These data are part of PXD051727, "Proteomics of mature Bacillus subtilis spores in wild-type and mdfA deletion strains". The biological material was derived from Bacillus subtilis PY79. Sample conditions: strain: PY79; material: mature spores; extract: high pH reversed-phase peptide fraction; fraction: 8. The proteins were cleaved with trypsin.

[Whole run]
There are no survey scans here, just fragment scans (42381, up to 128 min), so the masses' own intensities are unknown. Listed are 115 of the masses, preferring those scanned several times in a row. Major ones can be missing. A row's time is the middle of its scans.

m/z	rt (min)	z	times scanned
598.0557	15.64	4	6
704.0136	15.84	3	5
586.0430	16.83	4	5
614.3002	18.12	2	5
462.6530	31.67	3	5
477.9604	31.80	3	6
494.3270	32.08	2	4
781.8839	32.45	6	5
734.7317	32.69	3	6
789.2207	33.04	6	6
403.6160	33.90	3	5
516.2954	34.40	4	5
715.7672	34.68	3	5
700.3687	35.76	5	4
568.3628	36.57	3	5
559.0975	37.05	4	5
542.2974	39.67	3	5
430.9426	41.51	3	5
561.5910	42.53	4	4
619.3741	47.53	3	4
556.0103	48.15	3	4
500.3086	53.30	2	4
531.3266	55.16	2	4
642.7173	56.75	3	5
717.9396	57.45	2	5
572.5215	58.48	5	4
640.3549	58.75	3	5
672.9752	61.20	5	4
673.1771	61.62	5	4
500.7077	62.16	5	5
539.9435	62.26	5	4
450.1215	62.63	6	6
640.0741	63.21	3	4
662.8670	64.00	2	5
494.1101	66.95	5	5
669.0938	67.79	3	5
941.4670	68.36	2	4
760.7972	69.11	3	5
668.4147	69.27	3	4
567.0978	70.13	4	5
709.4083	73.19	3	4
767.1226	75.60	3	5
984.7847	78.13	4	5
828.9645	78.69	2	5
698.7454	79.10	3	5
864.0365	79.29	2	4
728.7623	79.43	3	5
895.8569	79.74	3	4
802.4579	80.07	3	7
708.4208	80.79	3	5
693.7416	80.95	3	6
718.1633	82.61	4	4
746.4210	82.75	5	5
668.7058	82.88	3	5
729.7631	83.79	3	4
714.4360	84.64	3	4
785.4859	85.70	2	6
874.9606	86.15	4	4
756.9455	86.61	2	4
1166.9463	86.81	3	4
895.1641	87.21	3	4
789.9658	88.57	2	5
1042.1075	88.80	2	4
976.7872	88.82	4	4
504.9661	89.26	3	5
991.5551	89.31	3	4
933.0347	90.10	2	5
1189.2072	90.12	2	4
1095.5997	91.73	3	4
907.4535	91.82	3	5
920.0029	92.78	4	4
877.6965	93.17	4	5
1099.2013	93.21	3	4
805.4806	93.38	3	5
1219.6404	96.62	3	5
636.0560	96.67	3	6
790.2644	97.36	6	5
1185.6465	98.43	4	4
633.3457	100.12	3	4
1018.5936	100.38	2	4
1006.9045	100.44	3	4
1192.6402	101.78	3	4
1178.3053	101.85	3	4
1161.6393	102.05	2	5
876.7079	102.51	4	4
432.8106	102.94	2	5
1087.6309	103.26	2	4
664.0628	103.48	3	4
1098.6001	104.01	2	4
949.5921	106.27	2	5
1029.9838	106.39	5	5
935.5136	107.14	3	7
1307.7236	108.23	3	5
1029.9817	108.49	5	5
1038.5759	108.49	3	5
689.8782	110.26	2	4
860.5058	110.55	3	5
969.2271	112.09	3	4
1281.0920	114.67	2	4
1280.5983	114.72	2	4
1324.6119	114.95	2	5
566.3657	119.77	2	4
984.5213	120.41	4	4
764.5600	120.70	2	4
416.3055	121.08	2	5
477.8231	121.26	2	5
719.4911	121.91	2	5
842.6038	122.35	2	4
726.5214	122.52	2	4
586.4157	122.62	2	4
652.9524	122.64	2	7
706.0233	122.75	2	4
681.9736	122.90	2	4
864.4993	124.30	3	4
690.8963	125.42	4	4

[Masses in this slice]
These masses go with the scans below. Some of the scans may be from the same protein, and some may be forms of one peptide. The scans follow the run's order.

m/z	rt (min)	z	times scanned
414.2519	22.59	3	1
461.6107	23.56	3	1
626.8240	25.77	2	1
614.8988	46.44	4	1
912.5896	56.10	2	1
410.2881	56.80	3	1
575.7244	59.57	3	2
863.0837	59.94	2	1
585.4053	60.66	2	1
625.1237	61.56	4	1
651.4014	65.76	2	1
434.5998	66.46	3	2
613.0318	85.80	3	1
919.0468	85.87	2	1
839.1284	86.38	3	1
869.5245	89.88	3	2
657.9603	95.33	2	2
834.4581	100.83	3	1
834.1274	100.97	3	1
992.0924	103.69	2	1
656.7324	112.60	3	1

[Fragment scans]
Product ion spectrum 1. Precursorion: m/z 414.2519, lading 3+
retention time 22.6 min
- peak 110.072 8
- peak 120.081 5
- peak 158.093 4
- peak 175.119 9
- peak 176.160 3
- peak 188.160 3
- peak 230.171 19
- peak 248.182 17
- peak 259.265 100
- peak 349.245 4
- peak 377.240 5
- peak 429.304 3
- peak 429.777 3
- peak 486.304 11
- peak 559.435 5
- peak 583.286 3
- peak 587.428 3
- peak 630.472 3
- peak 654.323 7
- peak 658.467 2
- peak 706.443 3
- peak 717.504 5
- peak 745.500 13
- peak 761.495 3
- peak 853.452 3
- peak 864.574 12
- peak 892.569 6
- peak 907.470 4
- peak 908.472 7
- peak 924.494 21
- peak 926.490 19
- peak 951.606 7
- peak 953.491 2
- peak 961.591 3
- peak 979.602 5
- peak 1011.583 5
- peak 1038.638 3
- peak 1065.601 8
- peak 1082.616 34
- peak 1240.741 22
Proposed peptide: (+229.16)-K(+229.16)ASFSSR
P(correct): 99%
Assigned peaks: y1 = 175.119 | y5 = 583.286 | y6 = 654.323 | b1 = 587.428 | b2 = 658.467 | b3 = 745.500 | b4 = 892.569 | b5 = 979.602 | y1-NH3 = 158.093 | b5-H2O = 961.591 | a1 = 559.435 | a2 = 630.472 | a3 = 717.504 | a4 = 864.574 | a5 = 951.606 | precursor = 1240.741 | immonium F = 120.081 | whole tag = 230.171

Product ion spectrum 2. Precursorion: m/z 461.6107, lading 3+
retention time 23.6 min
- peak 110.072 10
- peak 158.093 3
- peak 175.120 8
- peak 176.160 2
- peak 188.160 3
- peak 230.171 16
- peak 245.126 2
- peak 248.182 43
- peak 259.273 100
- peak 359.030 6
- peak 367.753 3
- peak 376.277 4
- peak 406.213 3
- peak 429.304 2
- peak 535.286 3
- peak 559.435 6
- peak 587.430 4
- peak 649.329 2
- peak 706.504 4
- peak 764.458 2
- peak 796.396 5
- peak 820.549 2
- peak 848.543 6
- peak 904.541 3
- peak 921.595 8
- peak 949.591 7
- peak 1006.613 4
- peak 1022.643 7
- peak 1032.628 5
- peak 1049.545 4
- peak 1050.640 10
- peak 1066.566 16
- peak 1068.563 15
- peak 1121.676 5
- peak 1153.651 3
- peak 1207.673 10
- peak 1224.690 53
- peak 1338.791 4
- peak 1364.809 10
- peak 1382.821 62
Proposed peptide: (+229.16)-K(+229.16)FNTTASR
P(correct): 99%
Assigned peaks: y1 = 175.120 | y5 = 535.286 | y6 = 649.329 | y7 = 796.396 | b1 = 587.430 | b2++ = 367.753 | b3 = 848.543 | b4 = 949.591 | b5 = 1050.640 | b6 = 1121.676 | y1-NH3 = 158.093 | y2-NH3 = 245.126 | b5-H2O = 1032.628 | a1 = 559.435 | a2 = 706.504 | a3 = 820.549 | a4 = 921.595 | a5 = 1022.643 | precursor = 1382.821 | whole tag = 230.171

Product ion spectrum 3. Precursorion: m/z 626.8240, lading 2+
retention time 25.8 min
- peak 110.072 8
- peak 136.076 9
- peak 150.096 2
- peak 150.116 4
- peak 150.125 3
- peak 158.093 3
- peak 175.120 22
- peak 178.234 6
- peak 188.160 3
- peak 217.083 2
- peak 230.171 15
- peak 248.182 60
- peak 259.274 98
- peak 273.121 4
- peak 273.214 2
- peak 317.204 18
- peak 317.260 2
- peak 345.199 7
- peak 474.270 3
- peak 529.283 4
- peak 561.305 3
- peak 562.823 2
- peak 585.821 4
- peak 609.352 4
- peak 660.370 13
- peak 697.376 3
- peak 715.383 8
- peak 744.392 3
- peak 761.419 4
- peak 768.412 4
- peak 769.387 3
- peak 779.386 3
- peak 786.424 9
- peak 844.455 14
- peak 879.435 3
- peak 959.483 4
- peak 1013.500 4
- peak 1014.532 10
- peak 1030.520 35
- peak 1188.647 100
Proposed peptide: (+229.16)-DM(+15.99)TVSAIDR
P(correct): 99%
Assigned peaks: y1 = 175.120 | y4 = 474.270 | y5 = 561.305 | y6 = 660.370 | y7 = 761.419 | b1 = 345.199 | b5 = 779.386 | y1-NH3 = 158.093 | y2-NH3 = 273.121 | y7-NH3 = 744.392 | y8-CH4SO = 844.455 | b3-CH4SO = 529.283 | b5-CH4SO = 715.383 | b6-CH4SO = 786.424 | b8-CH4SO = 1014.532 | a1 = 317.204 | whole tag = 230.171

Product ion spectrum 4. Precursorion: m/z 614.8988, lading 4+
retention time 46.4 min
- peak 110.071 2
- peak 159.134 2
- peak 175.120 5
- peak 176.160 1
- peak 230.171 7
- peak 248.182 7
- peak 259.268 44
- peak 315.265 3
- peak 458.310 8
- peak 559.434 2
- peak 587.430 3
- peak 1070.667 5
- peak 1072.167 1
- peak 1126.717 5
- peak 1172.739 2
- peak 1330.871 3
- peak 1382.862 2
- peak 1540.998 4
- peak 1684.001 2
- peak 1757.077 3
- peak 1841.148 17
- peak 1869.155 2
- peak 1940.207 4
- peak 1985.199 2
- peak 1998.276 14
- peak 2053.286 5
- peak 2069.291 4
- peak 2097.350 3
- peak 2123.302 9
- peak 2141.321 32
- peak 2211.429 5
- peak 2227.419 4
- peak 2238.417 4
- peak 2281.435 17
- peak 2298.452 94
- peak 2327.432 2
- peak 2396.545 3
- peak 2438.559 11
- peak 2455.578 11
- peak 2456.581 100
Proposed peptide: (+229.16)-K(+229.16)ISEGK(+229.16)PVK(+229.16)DVLAR
P(correct): 90%
Assigned peaks: y1 = 175.120 | y4 = 458.310 | y8 = 1126.717 | y10 = 1540.998 | y12 = 1757.077 | b1 = 587.430 | b6 = 1330.871 | b12 = 2211.429 | a1 = 559.434 | precursor = 2456.581 | whole tag = 230.171

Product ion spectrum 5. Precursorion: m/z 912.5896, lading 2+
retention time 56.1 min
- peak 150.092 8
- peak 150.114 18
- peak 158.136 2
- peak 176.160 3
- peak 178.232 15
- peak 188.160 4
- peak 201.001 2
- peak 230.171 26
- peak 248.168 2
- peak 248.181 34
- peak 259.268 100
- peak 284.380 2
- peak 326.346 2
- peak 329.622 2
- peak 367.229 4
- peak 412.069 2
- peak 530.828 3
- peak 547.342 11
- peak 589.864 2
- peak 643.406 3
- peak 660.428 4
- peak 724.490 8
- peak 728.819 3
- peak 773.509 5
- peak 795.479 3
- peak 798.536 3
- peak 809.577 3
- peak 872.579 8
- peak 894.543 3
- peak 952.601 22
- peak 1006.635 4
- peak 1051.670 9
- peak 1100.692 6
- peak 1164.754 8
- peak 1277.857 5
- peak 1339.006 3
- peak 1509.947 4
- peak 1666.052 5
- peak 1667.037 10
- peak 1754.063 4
Proposed peptide: (+229.16)-HK(+229.16)IDVLLGGGK(+229.16)
P(correct): 99%
Assigned peaks: y4 = 547.342 | y5 = 660.428 | y6 = 773.509 | y7 = 872.579 | y9 = 1100.692 | b1 = 367.229 | b2 = 724.490 | b4 = 952.601 | b5 = 1051.670 | b6 = 1164.754 | y5-NH3 = 643.406 | a3 = 809.577 | whole tag = 230.171

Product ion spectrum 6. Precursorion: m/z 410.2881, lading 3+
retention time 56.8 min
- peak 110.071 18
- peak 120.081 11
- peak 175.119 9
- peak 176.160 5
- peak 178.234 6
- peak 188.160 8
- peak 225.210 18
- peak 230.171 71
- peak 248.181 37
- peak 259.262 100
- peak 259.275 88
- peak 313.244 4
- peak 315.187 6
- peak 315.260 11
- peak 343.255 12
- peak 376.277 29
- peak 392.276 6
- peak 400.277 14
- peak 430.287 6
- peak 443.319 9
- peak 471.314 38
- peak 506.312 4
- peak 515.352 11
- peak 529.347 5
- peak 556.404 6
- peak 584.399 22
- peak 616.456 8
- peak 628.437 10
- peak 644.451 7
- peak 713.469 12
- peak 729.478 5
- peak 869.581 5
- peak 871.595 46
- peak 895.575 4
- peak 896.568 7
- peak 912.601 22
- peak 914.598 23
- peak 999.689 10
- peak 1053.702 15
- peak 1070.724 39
Proposed peptide: (+229.16)-LGALIK(+229.16)R
P(correct): 80%
Other possibilities: anything else (20%)
Assigned peaks: y1 = 175.119 | b1 = 343.255 | b2 = 400.277 | b3 = 471.314 | b4 = 584.399 | y2-NH3 = 515.352 | y3-NH3 = 628.437 | y6-NH3 = 869.581 | a1 = 315.260 | a3 = 443.319 | a4 = 556.404 | whole tag = 230.171

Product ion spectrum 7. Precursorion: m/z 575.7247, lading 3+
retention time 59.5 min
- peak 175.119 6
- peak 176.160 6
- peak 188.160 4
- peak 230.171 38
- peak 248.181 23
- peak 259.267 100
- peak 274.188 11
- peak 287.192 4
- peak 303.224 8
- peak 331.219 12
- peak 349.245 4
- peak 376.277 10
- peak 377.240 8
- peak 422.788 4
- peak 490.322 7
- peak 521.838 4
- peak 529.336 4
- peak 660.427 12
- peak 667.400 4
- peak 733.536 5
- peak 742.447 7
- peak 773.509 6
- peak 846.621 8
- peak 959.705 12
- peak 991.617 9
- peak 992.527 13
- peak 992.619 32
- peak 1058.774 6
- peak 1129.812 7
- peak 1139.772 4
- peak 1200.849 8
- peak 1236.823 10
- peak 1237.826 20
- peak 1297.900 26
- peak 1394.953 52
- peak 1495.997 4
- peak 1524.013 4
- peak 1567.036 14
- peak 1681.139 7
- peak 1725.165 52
Proposed peptide: (+229.16)-TPPAAVLLK(+229.16)K(+229.16)
P(correct): 99%
Assigned peaks: y1 = 376.277 | y2 = 733.536 | y3 = 846.621 | y4 = 959.705 | y5 = 1058.774 | y6 = 1129.812 | y7 = 1200.849 | y8 = 1297.900 | y9 = 1394.953 | b1 = 331.219 | b5 = 667.400 | a1 = 303.224 | precursor = 1725.165 | whole tag = 230.171

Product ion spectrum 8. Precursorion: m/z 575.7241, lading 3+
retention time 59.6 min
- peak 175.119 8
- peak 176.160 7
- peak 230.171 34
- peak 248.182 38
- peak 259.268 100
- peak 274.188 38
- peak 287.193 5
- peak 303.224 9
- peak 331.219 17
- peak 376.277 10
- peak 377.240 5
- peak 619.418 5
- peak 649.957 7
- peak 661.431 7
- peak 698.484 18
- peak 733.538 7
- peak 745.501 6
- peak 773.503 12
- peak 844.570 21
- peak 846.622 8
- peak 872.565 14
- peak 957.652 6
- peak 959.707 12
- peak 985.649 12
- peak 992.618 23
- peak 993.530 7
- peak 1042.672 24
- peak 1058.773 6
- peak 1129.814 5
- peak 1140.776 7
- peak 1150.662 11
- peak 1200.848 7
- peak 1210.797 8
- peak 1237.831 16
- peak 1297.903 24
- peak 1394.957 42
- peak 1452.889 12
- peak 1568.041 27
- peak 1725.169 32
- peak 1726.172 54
Same precursor as scan 7 and at about the same time. Recurring here: scan 7's y2, y3, y4, y5, y6, y7, y8 and y9.
Proposed peptide: (+229.16)-TPPAAVLLK(+229.16)K(+229.16)
P(correct): 99%
Assigned peaks: y1 = 376.277 | y2 = 733.538 | y3 = 846.622 | y4 = 959.707 | y5 = 1058.773 | y6 = 1129.814 | y7 = 1200.848 | y8 = 1297.903 | y9 = 1394.957 | b1 = 331.219 | a1 = 303.224 | precursor = 1725.169 | whole tag = 230.171 | precursor iso1 = 1726.172

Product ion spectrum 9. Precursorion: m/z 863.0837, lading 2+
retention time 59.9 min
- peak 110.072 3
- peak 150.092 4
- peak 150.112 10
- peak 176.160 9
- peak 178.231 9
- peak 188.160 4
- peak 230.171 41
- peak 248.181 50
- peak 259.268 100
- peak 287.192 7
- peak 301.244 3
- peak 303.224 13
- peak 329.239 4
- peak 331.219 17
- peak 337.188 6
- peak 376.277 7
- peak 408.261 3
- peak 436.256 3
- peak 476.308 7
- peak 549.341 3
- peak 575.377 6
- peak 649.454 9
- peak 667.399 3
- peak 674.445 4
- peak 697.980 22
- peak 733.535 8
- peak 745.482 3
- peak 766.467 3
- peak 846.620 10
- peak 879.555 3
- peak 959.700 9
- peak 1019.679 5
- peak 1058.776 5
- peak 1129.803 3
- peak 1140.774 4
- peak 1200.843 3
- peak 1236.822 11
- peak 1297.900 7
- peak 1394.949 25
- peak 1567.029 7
Same neutral mass as scan 7, at another charge and at about the same time. Shared peaks include scan 7's y2, y3, y4, y5, y6, y7, y8 and y9.
Proposed peptide: (+229.16)-TPPAAVLLK(+229.16)K(+229.16)
P(correct): 99%
Assigned peaks: y1 = 376.277 | y2 = 733.535 | y3 = 846.620 | y4 = 959.700 | y5 = 1058.776 | y6 = 1129.803 | y7 = 1200.843 | y8 = 1297.900 | y8++ = 649.454 | y9 = 1394.949 | y9++ = 697.980 | b1 = 331.219 | b5 = 667.399 | b6 = 766.467 | b7 = 879.555 | a1 = 303.224 | int(PPAA) = 337.188 | int(PPAAV) = 436.256 | int(PPAAVL) = 549.341 | whole tag = 230.171

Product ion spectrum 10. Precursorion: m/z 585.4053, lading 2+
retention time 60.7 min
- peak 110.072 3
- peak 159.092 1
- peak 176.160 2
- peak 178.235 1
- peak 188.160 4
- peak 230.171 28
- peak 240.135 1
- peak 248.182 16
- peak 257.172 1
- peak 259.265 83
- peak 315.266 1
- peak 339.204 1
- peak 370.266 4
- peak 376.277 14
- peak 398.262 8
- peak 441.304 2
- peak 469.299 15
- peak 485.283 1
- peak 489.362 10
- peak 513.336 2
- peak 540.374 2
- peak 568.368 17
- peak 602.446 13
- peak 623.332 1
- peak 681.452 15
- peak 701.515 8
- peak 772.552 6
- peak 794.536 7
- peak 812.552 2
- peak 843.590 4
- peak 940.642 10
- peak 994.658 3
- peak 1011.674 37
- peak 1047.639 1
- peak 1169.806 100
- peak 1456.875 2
Proposed peptide: (+229.16)-PAAVLLK(+229.16)
P(correct): 99%
Assigned peaks: y1 = 376.277 | y2 = 489.362 | y3 = 602.446 | y4 = 701.515 | y5 = 772.552 | y6 = 843.590 | b2 = 398.262 | b3 = 469.299 | b4 = 568.368 | b5 = 681.452 | b6 = 794.536 | a2 = 370.266 | a3 = 441.304 | a4 = 540.374 | precursor = 1169.806 | whole tag = 230.171

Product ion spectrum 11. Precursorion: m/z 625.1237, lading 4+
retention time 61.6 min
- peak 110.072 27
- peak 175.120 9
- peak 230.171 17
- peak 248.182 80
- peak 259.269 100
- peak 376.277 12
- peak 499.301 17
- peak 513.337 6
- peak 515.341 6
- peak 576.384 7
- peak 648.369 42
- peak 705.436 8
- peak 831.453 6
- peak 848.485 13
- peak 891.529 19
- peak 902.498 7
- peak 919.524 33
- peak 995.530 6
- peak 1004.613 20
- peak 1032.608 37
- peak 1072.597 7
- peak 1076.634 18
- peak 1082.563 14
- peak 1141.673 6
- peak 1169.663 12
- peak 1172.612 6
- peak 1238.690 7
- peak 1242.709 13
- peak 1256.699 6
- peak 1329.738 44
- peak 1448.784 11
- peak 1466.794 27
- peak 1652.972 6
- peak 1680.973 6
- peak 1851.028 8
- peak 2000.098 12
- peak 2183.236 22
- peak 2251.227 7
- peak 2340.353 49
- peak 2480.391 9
Proposed peptide: (+229.16)-SK(+229.16)GYANRPSFLISEIK(+229.16)
P(correct): 60%
Other possibilities: anything else (40%)
Assigned peaks: y1 = 376.277 | y4 = 705.436 | whole tag = 230.171

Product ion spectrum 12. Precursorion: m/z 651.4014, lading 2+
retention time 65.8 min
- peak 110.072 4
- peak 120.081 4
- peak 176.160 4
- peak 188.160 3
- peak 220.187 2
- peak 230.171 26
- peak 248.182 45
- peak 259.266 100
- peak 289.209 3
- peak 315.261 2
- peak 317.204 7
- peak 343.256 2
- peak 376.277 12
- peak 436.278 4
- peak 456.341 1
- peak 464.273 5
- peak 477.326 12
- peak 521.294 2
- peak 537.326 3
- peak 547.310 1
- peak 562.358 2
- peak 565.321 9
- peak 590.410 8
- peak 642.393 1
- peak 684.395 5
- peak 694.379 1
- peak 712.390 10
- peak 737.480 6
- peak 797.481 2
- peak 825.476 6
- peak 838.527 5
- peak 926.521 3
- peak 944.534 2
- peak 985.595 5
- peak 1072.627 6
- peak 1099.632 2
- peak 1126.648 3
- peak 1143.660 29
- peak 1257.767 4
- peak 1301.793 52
Proposed peptide: (+229.16)-SFTFITK(+229.16)
P(correct): 90%
Assigned peaks: y1 = 376.277 | y2 = 477.326 | y3 = 590.410 | y4 = 737.480 | y5 = 838.527 | y6 = 985.595 | b1 = 317.204 | b2 = 464.273 | b3 = 565.321 | b4 = 712.390 | b5 = 825.476 | b6 = 926.521 | b3-H2O = 547.310 | b4-H2O = 694.379 | a1 = 289.209 | a2 = 436.278 | a3 = 537.326 | a4 = 684.395 | a5 = 797.481 | precursor-H2O++ = 642.393 | precursor = 1301.793 | immonium F = 120.081 | whole tag = 230.171

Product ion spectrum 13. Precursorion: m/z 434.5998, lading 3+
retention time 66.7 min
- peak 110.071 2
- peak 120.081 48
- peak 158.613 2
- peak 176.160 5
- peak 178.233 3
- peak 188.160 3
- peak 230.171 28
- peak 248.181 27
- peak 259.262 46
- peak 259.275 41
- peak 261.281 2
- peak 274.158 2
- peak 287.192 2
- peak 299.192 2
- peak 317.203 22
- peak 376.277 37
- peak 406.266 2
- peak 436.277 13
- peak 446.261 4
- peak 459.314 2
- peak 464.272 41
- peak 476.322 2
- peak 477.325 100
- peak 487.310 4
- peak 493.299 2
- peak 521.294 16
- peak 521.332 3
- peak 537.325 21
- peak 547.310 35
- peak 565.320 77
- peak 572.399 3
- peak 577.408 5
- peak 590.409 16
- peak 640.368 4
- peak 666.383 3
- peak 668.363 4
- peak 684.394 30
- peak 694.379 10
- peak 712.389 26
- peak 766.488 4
Same neutral mass as scan 12, at another charge. Recurring here: scan 12's b1, b2, b3, b4, y1, y2 and y3.
Proposed peptide: (+229.16)-SFTFITK(+229.16)
P(correct): 99%
Assigned peaks: y1 = 376.277 | y2 = 477.325 | y3 = 590.409 | y6++ = 493.299 | b1 = 317.203 | b2 = 464.272 | b3 = 565.320 | b4 = 712.389 | y2-H2O = 459.314 | y3-H2O = 572.399 | y3-NH3++ = 287.192 | b2-H2O = 446.261 | b3-H2O = 547.310 | b4-H2O = 694.379 | a2 = 436.277 | a3 = 537.325 | a4 = 684.394 | immonium F = 120.081 | whole tag = 230.171

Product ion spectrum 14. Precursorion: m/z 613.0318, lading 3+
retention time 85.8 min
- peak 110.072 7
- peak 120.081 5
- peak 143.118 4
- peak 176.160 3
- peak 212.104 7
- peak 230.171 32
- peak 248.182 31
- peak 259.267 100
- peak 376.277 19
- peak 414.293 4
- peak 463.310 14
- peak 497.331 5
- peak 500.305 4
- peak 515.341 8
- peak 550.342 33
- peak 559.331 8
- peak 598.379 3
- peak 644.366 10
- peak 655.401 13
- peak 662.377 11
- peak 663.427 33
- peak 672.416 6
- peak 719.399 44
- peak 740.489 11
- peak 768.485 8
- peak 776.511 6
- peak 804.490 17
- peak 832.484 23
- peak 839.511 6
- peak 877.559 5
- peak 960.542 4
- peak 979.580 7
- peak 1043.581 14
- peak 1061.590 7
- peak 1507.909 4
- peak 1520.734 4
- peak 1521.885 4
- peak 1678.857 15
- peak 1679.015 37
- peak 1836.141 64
Proposed peptide: (+229.16)-ALTM(+15.99)GIQTILSSK(+229.16)
P(correct): 99%
Assigned peaks: y1 = 376.277 | y2 = 463.310 | y3 = 550.342 | y4 = 663.427 | y5 = 776.511 | y6 = 877.559 | b2 = 414.293 | b3 = 515.341 | b4 = 662.377 | b5 = 719.399 | b6 = 832.484 | b7 = 960.542 | b8 = 1061.590 | b3-H2O = 497.331 | b4-CH4SO = 598.379 | b4-H2O = 644.366 | b5-CH4SO = 655.401 | b6-CH4SO = 768.485 | b8-H2O = 1043.581 | a6 = 804.490 | whole tag = 230.171

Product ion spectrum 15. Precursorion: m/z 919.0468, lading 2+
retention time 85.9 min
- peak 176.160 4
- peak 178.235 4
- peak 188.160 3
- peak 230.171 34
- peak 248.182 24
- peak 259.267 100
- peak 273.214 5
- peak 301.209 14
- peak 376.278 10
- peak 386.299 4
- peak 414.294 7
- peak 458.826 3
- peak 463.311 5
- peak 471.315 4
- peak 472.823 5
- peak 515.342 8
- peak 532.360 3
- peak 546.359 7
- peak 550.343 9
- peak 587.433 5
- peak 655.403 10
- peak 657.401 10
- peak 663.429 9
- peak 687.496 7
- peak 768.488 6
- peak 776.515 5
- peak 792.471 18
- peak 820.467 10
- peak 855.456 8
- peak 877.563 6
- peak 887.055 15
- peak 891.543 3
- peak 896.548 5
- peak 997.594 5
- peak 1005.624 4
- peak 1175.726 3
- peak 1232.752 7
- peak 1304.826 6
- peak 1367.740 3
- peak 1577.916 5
The same neutral mass as scan 14, in a different charge state and at about the same time. Recurring here: scan 14's b2, b3, y1, y2, y3, y4, y5 and y6.
Proposed peptide: (+229.16)-ALTM(+15.99)GIQTILSSK(+229.16)
P(correct): 99%
Assigned peaks: y1 = 376.278 | y2 = 463.311 | y3 = 550.343 | y4 = 663.429 | y5 = 776.515 | y6 = 877.563 | y7 = 1005.624 | y9 = 1175.726 | b1 = 301.209 | b2 = 414.294 | b3 = 515.342 | b5-CH4SO = 655.403 | b6-CH4SO = 768.488 | b7-CH4SO = 896.548 | b8-CH4SO = 997.594 | a1 = 273.214 | a2 = 386.299 | precursor-CH4SO++ = 887.055 | whole tag = 230.171

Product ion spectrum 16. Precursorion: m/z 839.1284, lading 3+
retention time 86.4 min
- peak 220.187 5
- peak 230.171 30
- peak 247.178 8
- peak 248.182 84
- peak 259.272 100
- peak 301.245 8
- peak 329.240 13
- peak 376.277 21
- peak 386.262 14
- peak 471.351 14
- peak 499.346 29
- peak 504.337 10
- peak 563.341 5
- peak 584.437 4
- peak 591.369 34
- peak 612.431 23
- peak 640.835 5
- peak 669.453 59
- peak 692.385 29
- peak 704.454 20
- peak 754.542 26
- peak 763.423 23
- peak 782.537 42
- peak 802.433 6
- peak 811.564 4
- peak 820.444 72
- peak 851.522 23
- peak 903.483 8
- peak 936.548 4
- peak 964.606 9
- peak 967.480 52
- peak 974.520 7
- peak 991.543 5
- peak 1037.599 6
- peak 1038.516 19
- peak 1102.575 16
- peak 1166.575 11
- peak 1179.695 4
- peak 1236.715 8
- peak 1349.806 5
Proposed peptide: (+229.16)-VSFEAGM(+15.99)AQLGGSALFLSQK(+229.16)
P(correct): 99%
Assigned peaks: y1 = 376.277 | y2 = 504.337 | y3 = 591.369 | y4 = 704.454 | y5 = 851.522 | y6 = 964.606 | y9 = 1179.695 | y10 = 1236.715 | y11 = 1349.806 | b1 = 329.240 | b3 = 563.341 | b4 = 692.385 | b5 = 763.423 | b6 = 820.444 | b7 = 967.480 | b8 = 1038.516 | b9 = 1166.575 | b6-H2O = 802.433 | b7-CH4SO = 903.483 | b8-CH4SO = 974.520 | b9-CH4SO = 1102.575 | a1 = 301.245 | whole tag = 230.171

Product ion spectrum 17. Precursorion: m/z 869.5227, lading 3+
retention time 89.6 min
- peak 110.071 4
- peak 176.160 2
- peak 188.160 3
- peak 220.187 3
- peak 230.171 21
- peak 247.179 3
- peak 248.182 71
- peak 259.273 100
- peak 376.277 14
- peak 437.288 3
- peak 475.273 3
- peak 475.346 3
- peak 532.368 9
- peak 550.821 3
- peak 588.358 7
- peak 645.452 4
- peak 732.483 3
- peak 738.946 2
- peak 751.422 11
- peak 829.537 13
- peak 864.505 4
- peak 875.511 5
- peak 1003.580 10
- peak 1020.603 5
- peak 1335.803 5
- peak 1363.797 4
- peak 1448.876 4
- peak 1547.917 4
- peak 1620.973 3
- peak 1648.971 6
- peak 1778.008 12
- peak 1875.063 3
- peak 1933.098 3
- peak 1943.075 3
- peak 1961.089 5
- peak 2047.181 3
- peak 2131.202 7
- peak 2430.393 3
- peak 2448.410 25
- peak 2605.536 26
Proposed peptide: (+229.16)-GTSLYIRPFVIATEPSLGVK(+229.16)
P(correct): 90%
Assigned peaks: y1 = 376.277 | y2 = 475.346 | y3 = 532.368 | y4 = 645.452 | y5 = 732.483 | y6 = 829.537 | b3 = 475.273 | b4 = 588.358 | b5 = 751.422 | b6 = 864.505 | b7 = 1020.603 | b10 = 1363.797 | b11++ = 738.946 | b12 = 1547.917 | b13 = 1648.971 | b14 = 1778.008 | b15 = 1875.063 | b7-NH3 = 1003.580 | b8-NH3++ = 550.821 | a10 = 1335.803 | a13 = 1620.973 | whole tag = 230.171

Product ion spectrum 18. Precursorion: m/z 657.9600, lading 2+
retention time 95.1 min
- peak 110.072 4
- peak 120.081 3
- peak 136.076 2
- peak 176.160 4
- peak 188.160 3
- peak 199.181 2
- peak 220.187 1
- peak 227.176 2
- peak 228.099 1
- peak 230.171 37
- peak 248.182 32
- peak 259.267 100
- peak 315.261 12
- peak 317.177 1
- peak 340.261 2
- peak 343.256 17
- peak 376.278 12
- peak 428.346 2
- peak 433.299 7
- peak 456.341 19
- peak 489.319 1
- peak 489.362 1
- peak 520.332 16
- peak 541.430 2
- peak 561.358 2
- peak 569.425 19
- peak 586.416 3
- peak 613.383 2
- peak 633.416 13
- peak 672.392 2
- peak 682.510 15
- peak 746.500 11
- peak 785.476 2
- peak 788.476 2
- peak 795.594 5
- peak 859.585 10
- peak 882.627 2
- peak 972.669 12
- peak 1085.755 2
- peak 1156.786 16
Proposed peptide: (+229.16)-ILLLISGK(+229.16)
P(correct): 99%
Assigned peaks: y1 = 376.278 | y2 = 433.299 | y3 = 520.332 | y4 = 633.416 | y5 = 746.500 | y6 = 859.585 | y7 = 972.669 | b1 = 343.256 | b2 = 456.341 | b3 = 569.425 | b4 = 682.510 | b5 = 795.594 | b6 = 882.627 | a1 = 315.261 | a2 = 428.346 | a3 = 541.430 | int(LL-CO) = 199.181 | int(LL) = 227.176 | int(LLL) = 340.261 | whole tag = 230.171

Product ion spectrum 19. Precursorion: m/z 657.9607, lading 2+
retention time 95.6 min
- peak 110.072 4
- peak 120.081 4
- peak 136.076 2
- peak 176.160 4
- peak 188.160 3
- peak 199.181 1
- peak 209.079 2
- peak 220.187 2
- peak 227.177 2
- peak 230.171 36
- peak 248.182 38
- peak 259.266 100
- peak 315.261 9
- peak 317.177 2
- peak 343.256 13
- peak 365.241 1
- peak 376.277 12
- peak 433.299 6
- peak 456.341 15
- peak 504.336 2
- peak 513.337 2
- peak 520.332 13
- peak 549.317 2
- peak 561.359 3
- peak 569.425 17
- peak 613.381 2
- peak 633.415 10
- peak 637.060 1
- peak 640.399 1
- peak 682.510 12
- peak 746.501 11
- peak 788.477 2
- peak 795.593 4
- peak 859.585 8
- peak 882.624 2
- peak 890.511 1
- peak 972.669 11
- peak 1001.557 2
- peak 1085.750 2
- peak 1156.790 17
Same precursor as scan 18. The peaks in common include that scan's b6, y1, y2, y3, y4, y5, y6 and y7.
Proposed peptide: (+229.16)-ILLLISGK(+229.16)
P(correct): 99%
Assigned peaks: y1 = 376.277 | y2 = 433.299 | y3 = 520.332 | y4 = 633.415 | y5 = 746.501 | y6 = 859.585 | y7 = 972.669 | b1 = 343.256 | b2 = 456.341 | b3 = 569.425 | b4 = 682.510 | b5 = 795.593 | b6 = 882.624 | y5-NH3++ = 365.241 | a1 = 315.261 | whole tag = 230.171

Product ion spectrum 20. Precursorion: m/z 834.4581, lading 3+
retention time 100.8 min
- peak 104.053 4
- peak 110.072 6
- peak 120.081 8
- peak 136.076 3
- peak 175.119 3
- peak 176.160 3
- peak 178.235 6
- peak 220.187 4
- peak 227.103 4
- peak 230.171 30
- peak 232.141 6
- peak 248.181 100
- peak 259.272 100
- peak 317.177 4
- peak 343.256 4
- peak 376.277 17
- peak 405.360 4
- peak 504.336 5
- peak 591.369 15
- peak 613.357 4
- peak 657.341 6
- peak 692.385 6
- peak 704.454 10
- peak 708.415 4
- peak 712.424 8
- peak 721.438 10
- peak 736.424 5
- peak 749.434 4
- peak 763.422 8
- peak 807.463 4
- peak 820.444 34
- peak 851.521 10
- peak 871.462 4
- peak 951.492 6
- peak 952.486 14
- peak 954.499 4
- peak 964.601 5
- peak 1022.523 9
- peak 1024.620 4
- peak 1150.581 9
Proposed peptide: (+229.16)-VSFEAGMAQLGGSALFLSQK(+229.16) at M+2
P(correct): 98%
Assigned peaks: y1 = 376.277 | y2 = 504.336 | y3 = 591.369 | y4 = 704.454 | y5 = 851.521 | y6 = 964.601 | b4 = 692.385 | b5 = 763.422 | b6 = 820.444 | b7 = 951.492 | b8 = 1022.523 | b9 = 1150.581 | immonium M = 104.053 | immonium F = 120.081 | whole tag = 230.171

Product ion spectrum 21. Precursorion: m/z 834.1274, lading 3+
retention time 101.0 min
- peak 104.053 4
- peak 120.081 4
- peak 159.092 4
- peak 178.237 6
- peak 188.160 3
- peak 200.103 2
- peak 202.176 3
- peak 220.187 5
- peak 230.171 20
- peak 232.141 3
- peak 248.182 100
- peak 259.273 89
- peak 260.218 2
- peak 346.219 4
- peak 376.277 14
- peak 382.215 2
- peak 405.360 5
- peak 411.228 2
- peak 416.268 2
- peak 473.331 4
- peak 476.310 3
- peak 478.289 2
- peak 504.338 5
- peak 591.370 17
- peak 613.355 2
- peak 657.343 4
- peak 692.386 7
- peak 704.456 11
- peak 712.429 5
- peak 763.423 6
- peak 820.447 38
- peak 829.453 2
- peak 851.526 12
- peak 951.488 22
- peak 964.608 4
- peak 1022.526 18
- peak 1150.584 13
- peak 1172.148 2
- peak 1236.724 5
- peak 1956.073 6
Proposed peptide: (+229.16)-VSFEAGMAQLGGSALFLSQK(+229.16) at M+1
P(correct): 99%
Assigned peaks: y1 = 376.277 | y2 = 504.338 | y3 = 591.370 | y4 = 704.456 | y5 = 851.526 | y6 = 964.608 | y10 = 1236.724 | b4 = 692.386 | b5 = 763.423 | b6 = 820.447 | b7 = 951.488 | b8 = 1022.526 | b9 = 1150.584 | immonium M = 104.053 | immonium F = 120.081 | whole tag = 230.171

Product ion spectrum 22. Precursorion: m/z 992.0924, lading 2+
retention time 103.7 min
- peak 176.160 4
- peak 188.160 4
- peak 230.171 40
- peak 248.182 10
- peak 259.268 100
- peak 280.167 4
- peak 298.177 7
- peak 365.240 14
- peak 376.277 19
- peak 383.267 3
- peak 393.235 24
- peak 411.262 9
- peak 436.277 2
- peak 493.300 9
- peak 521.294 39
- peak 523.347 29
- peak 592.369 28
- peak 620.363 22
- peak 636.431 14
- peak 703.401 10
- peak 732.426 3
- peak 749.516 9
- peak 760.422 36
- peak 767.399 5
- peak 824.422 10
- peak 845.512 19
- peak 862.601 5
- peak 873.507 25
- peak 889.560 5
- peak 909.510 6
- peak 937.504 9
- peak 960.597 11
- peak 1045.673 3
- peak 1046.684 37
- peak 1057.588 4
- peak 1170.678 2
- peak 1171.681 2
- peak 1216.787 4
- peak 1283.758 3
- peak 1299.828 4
Proposed peptide: (+229.16)-YQVM(+15.99)GIPSLLIFK(+229.16)
P(correct): 99%
Assigned peaks: y1 = 376.277 | y2 = 523.347 | y3 = 636.431 | y4 = 749.516 | y5 = 862.601 | y7 = 1046.684 | y9 = 1216.787 | b1 = 393.235 | b2 = 521.294 | b3 = 620.363 | b4 = 767.399 | b5 = 824.422 | b6 = 937.504 | y10-CH4SO = 1299.828 | b4-CH4SO = 703.401 | b5-CH4SO = 760.422 | b6-CH4SO = 873.507 | b8-CH4SO = 1057.588 | b9-CH4SO = 1170.678 | b10-CH4SO = 1283.758 | a1 = 365.240 | a2 = 493.300 | a3 = 592.369 | a6 = 909.510 | int(IPS-H2O) = 280.167 | int(IPS) = 298.177 | int(IPSL) = 411.262 | whole tag = 230.171 | b9-CH4SO iso1 = 1171.681

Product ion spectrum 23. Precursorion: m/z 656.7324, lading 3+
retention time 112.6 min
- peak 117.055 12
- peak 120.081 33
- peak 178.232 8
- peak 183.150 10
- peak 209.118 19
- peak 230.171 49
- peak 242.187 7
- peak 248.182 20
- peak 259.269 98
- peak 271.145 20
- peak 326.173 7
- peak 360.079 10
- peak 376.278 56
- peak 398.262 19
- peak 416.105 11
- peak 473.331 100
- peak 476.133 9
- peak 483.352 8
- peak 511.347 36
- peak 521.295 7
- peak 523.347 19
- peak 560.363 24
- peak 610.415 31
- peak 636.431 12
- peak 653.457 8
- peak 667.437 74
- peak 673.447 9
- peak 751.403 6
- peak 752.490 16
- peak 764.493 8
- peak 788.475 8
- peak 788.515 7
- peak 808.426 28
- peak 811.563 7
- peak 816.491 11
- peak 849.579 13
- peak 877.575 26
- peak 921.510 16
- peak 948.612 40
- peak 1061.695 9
Proposed peptide: (+229.16)-YQVMGIPSLLIFK(+229.16) at M+1
P(correct): 99%
Assigned peaks: y1 = 376.278 | y2 = 523.347 | y3 = 636.431 | b2 = 521.295 | b4 = 751.403 | b5 = 808.426 | b6 = 921.510 | immonium F = 120.081 | whole tag = 230.171

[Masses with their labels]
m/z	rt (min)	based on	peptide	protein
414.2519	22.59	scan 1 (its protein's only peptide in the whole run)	(+229.16)-K(+229.16)ASFSSR	pksF (rests on one peptide)
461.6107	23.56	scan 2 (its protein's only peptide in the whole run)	(+229.16)-K(+229.16)FNTTASR	spo0A (rests on one peptide)
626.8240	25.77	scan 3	(+229.16)-DM(+15.99)TVSAIDR	phoA
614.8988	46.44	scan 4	(+229.16)-K(+229.16)ISEGK(+229.16)PVK(+229.16)DVLAR	phoA
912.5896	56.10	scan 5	(+229.16)-HK(+229.16)IDVLLGGGK(+229.16)	phoA (or a close relative)
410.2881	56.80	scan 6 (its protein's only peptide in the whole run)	(+229.16)-LGALIK(+229.16)R (uncertain)	Helix-turn-helix transcriptional regulator (A0AC61Z0I0), if the peptide is right (rests on one peptide)
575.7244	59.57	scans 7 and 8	(+229.16)-TPPAAVLLK(+229.16)K(+229.16)	rplK
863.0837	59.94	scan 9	(+229.16)-TPPAAVLLK(+229.16)K(+229.16)	rplK
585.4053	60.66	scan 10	(+229.16)-PAAVLLK(+229.16)	rplK
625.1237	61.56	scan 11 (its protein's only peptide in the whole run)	(+229.16)-SK(+229.16)GYANRPSFLISEIK(+229.16) (uncertain)	ynbB, if the peptide is right (rests on one peptide)
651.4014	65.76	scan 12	(+229.16)-SFTFITK(+229.16)	rplK
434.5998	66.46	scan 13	(+229.16)-SFTFITK(+229.16)	rplK
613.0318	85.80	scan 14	(+229.16)-ALTM(+15.99)GIQTILSSK(+229.16)	nagB
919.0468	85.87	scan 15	(+229.16)-ALTM(+15.99)GIQTILSSK(+229.16)	nagB
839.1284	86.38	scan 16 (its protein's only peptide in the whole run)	(+229.16)-VSFEAGM(+15.99)AQLGGSALFLSQK(+229.16)	argF (rests on one peptide)
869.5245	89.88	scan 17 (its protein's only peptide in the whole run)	(+229.16)-GTSLYIRPFVIATEPSLGVK(+229.16)	ilvE (rests on one peptide)
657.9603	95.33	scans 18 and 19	(+229.16)-ILLLISGK(+229.16)	nagB
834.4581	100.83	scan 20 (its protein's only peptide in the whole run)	(+229.16)-VSFEAGMAQLGGSALFLSQK(+229.16) at M+2	argF (rests on one peptide)
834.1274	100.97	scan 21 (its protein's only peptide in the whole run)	(+229.16)-VSFEAGMAQLGGSALFLSQK(+229.16) at M+1	argF (rests on one peptide)
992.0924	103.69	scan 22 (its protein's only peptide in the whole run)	(+229.16)-YQVM(+15.99)GIPSLLIFK(+229.16)	ydbP (rests on one peptide)
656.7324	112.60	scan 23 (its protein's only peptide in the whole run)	(+229.16)-YQVMGIPSLLIFK(+229.16) at M+1	ydbP (rests on one peptide)

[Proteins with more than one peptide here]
- Scans 3, 4 and 5: 3 peptides of Alkaline phosphatase 4 (phoA, P19406). These scans cover residues 191-201, 261-269 and 363-376 of its 461 residues. 1 of the peptides could also come from a close relative.
- Scans 7, 8, 9, 10, 12 and 13: 3 peptides of Large ribosomal subunit protein uL11 (rplK, Q06796). These scans cover residues 65-81 of its 141 residues.
- Scans 14, 15, 18 and 19: 2 peptides of Glucosamine-6-phosphate deaminase 1 (nagB, O35000). These scans cover residues 179-191 and 193-200 of its 242 residues.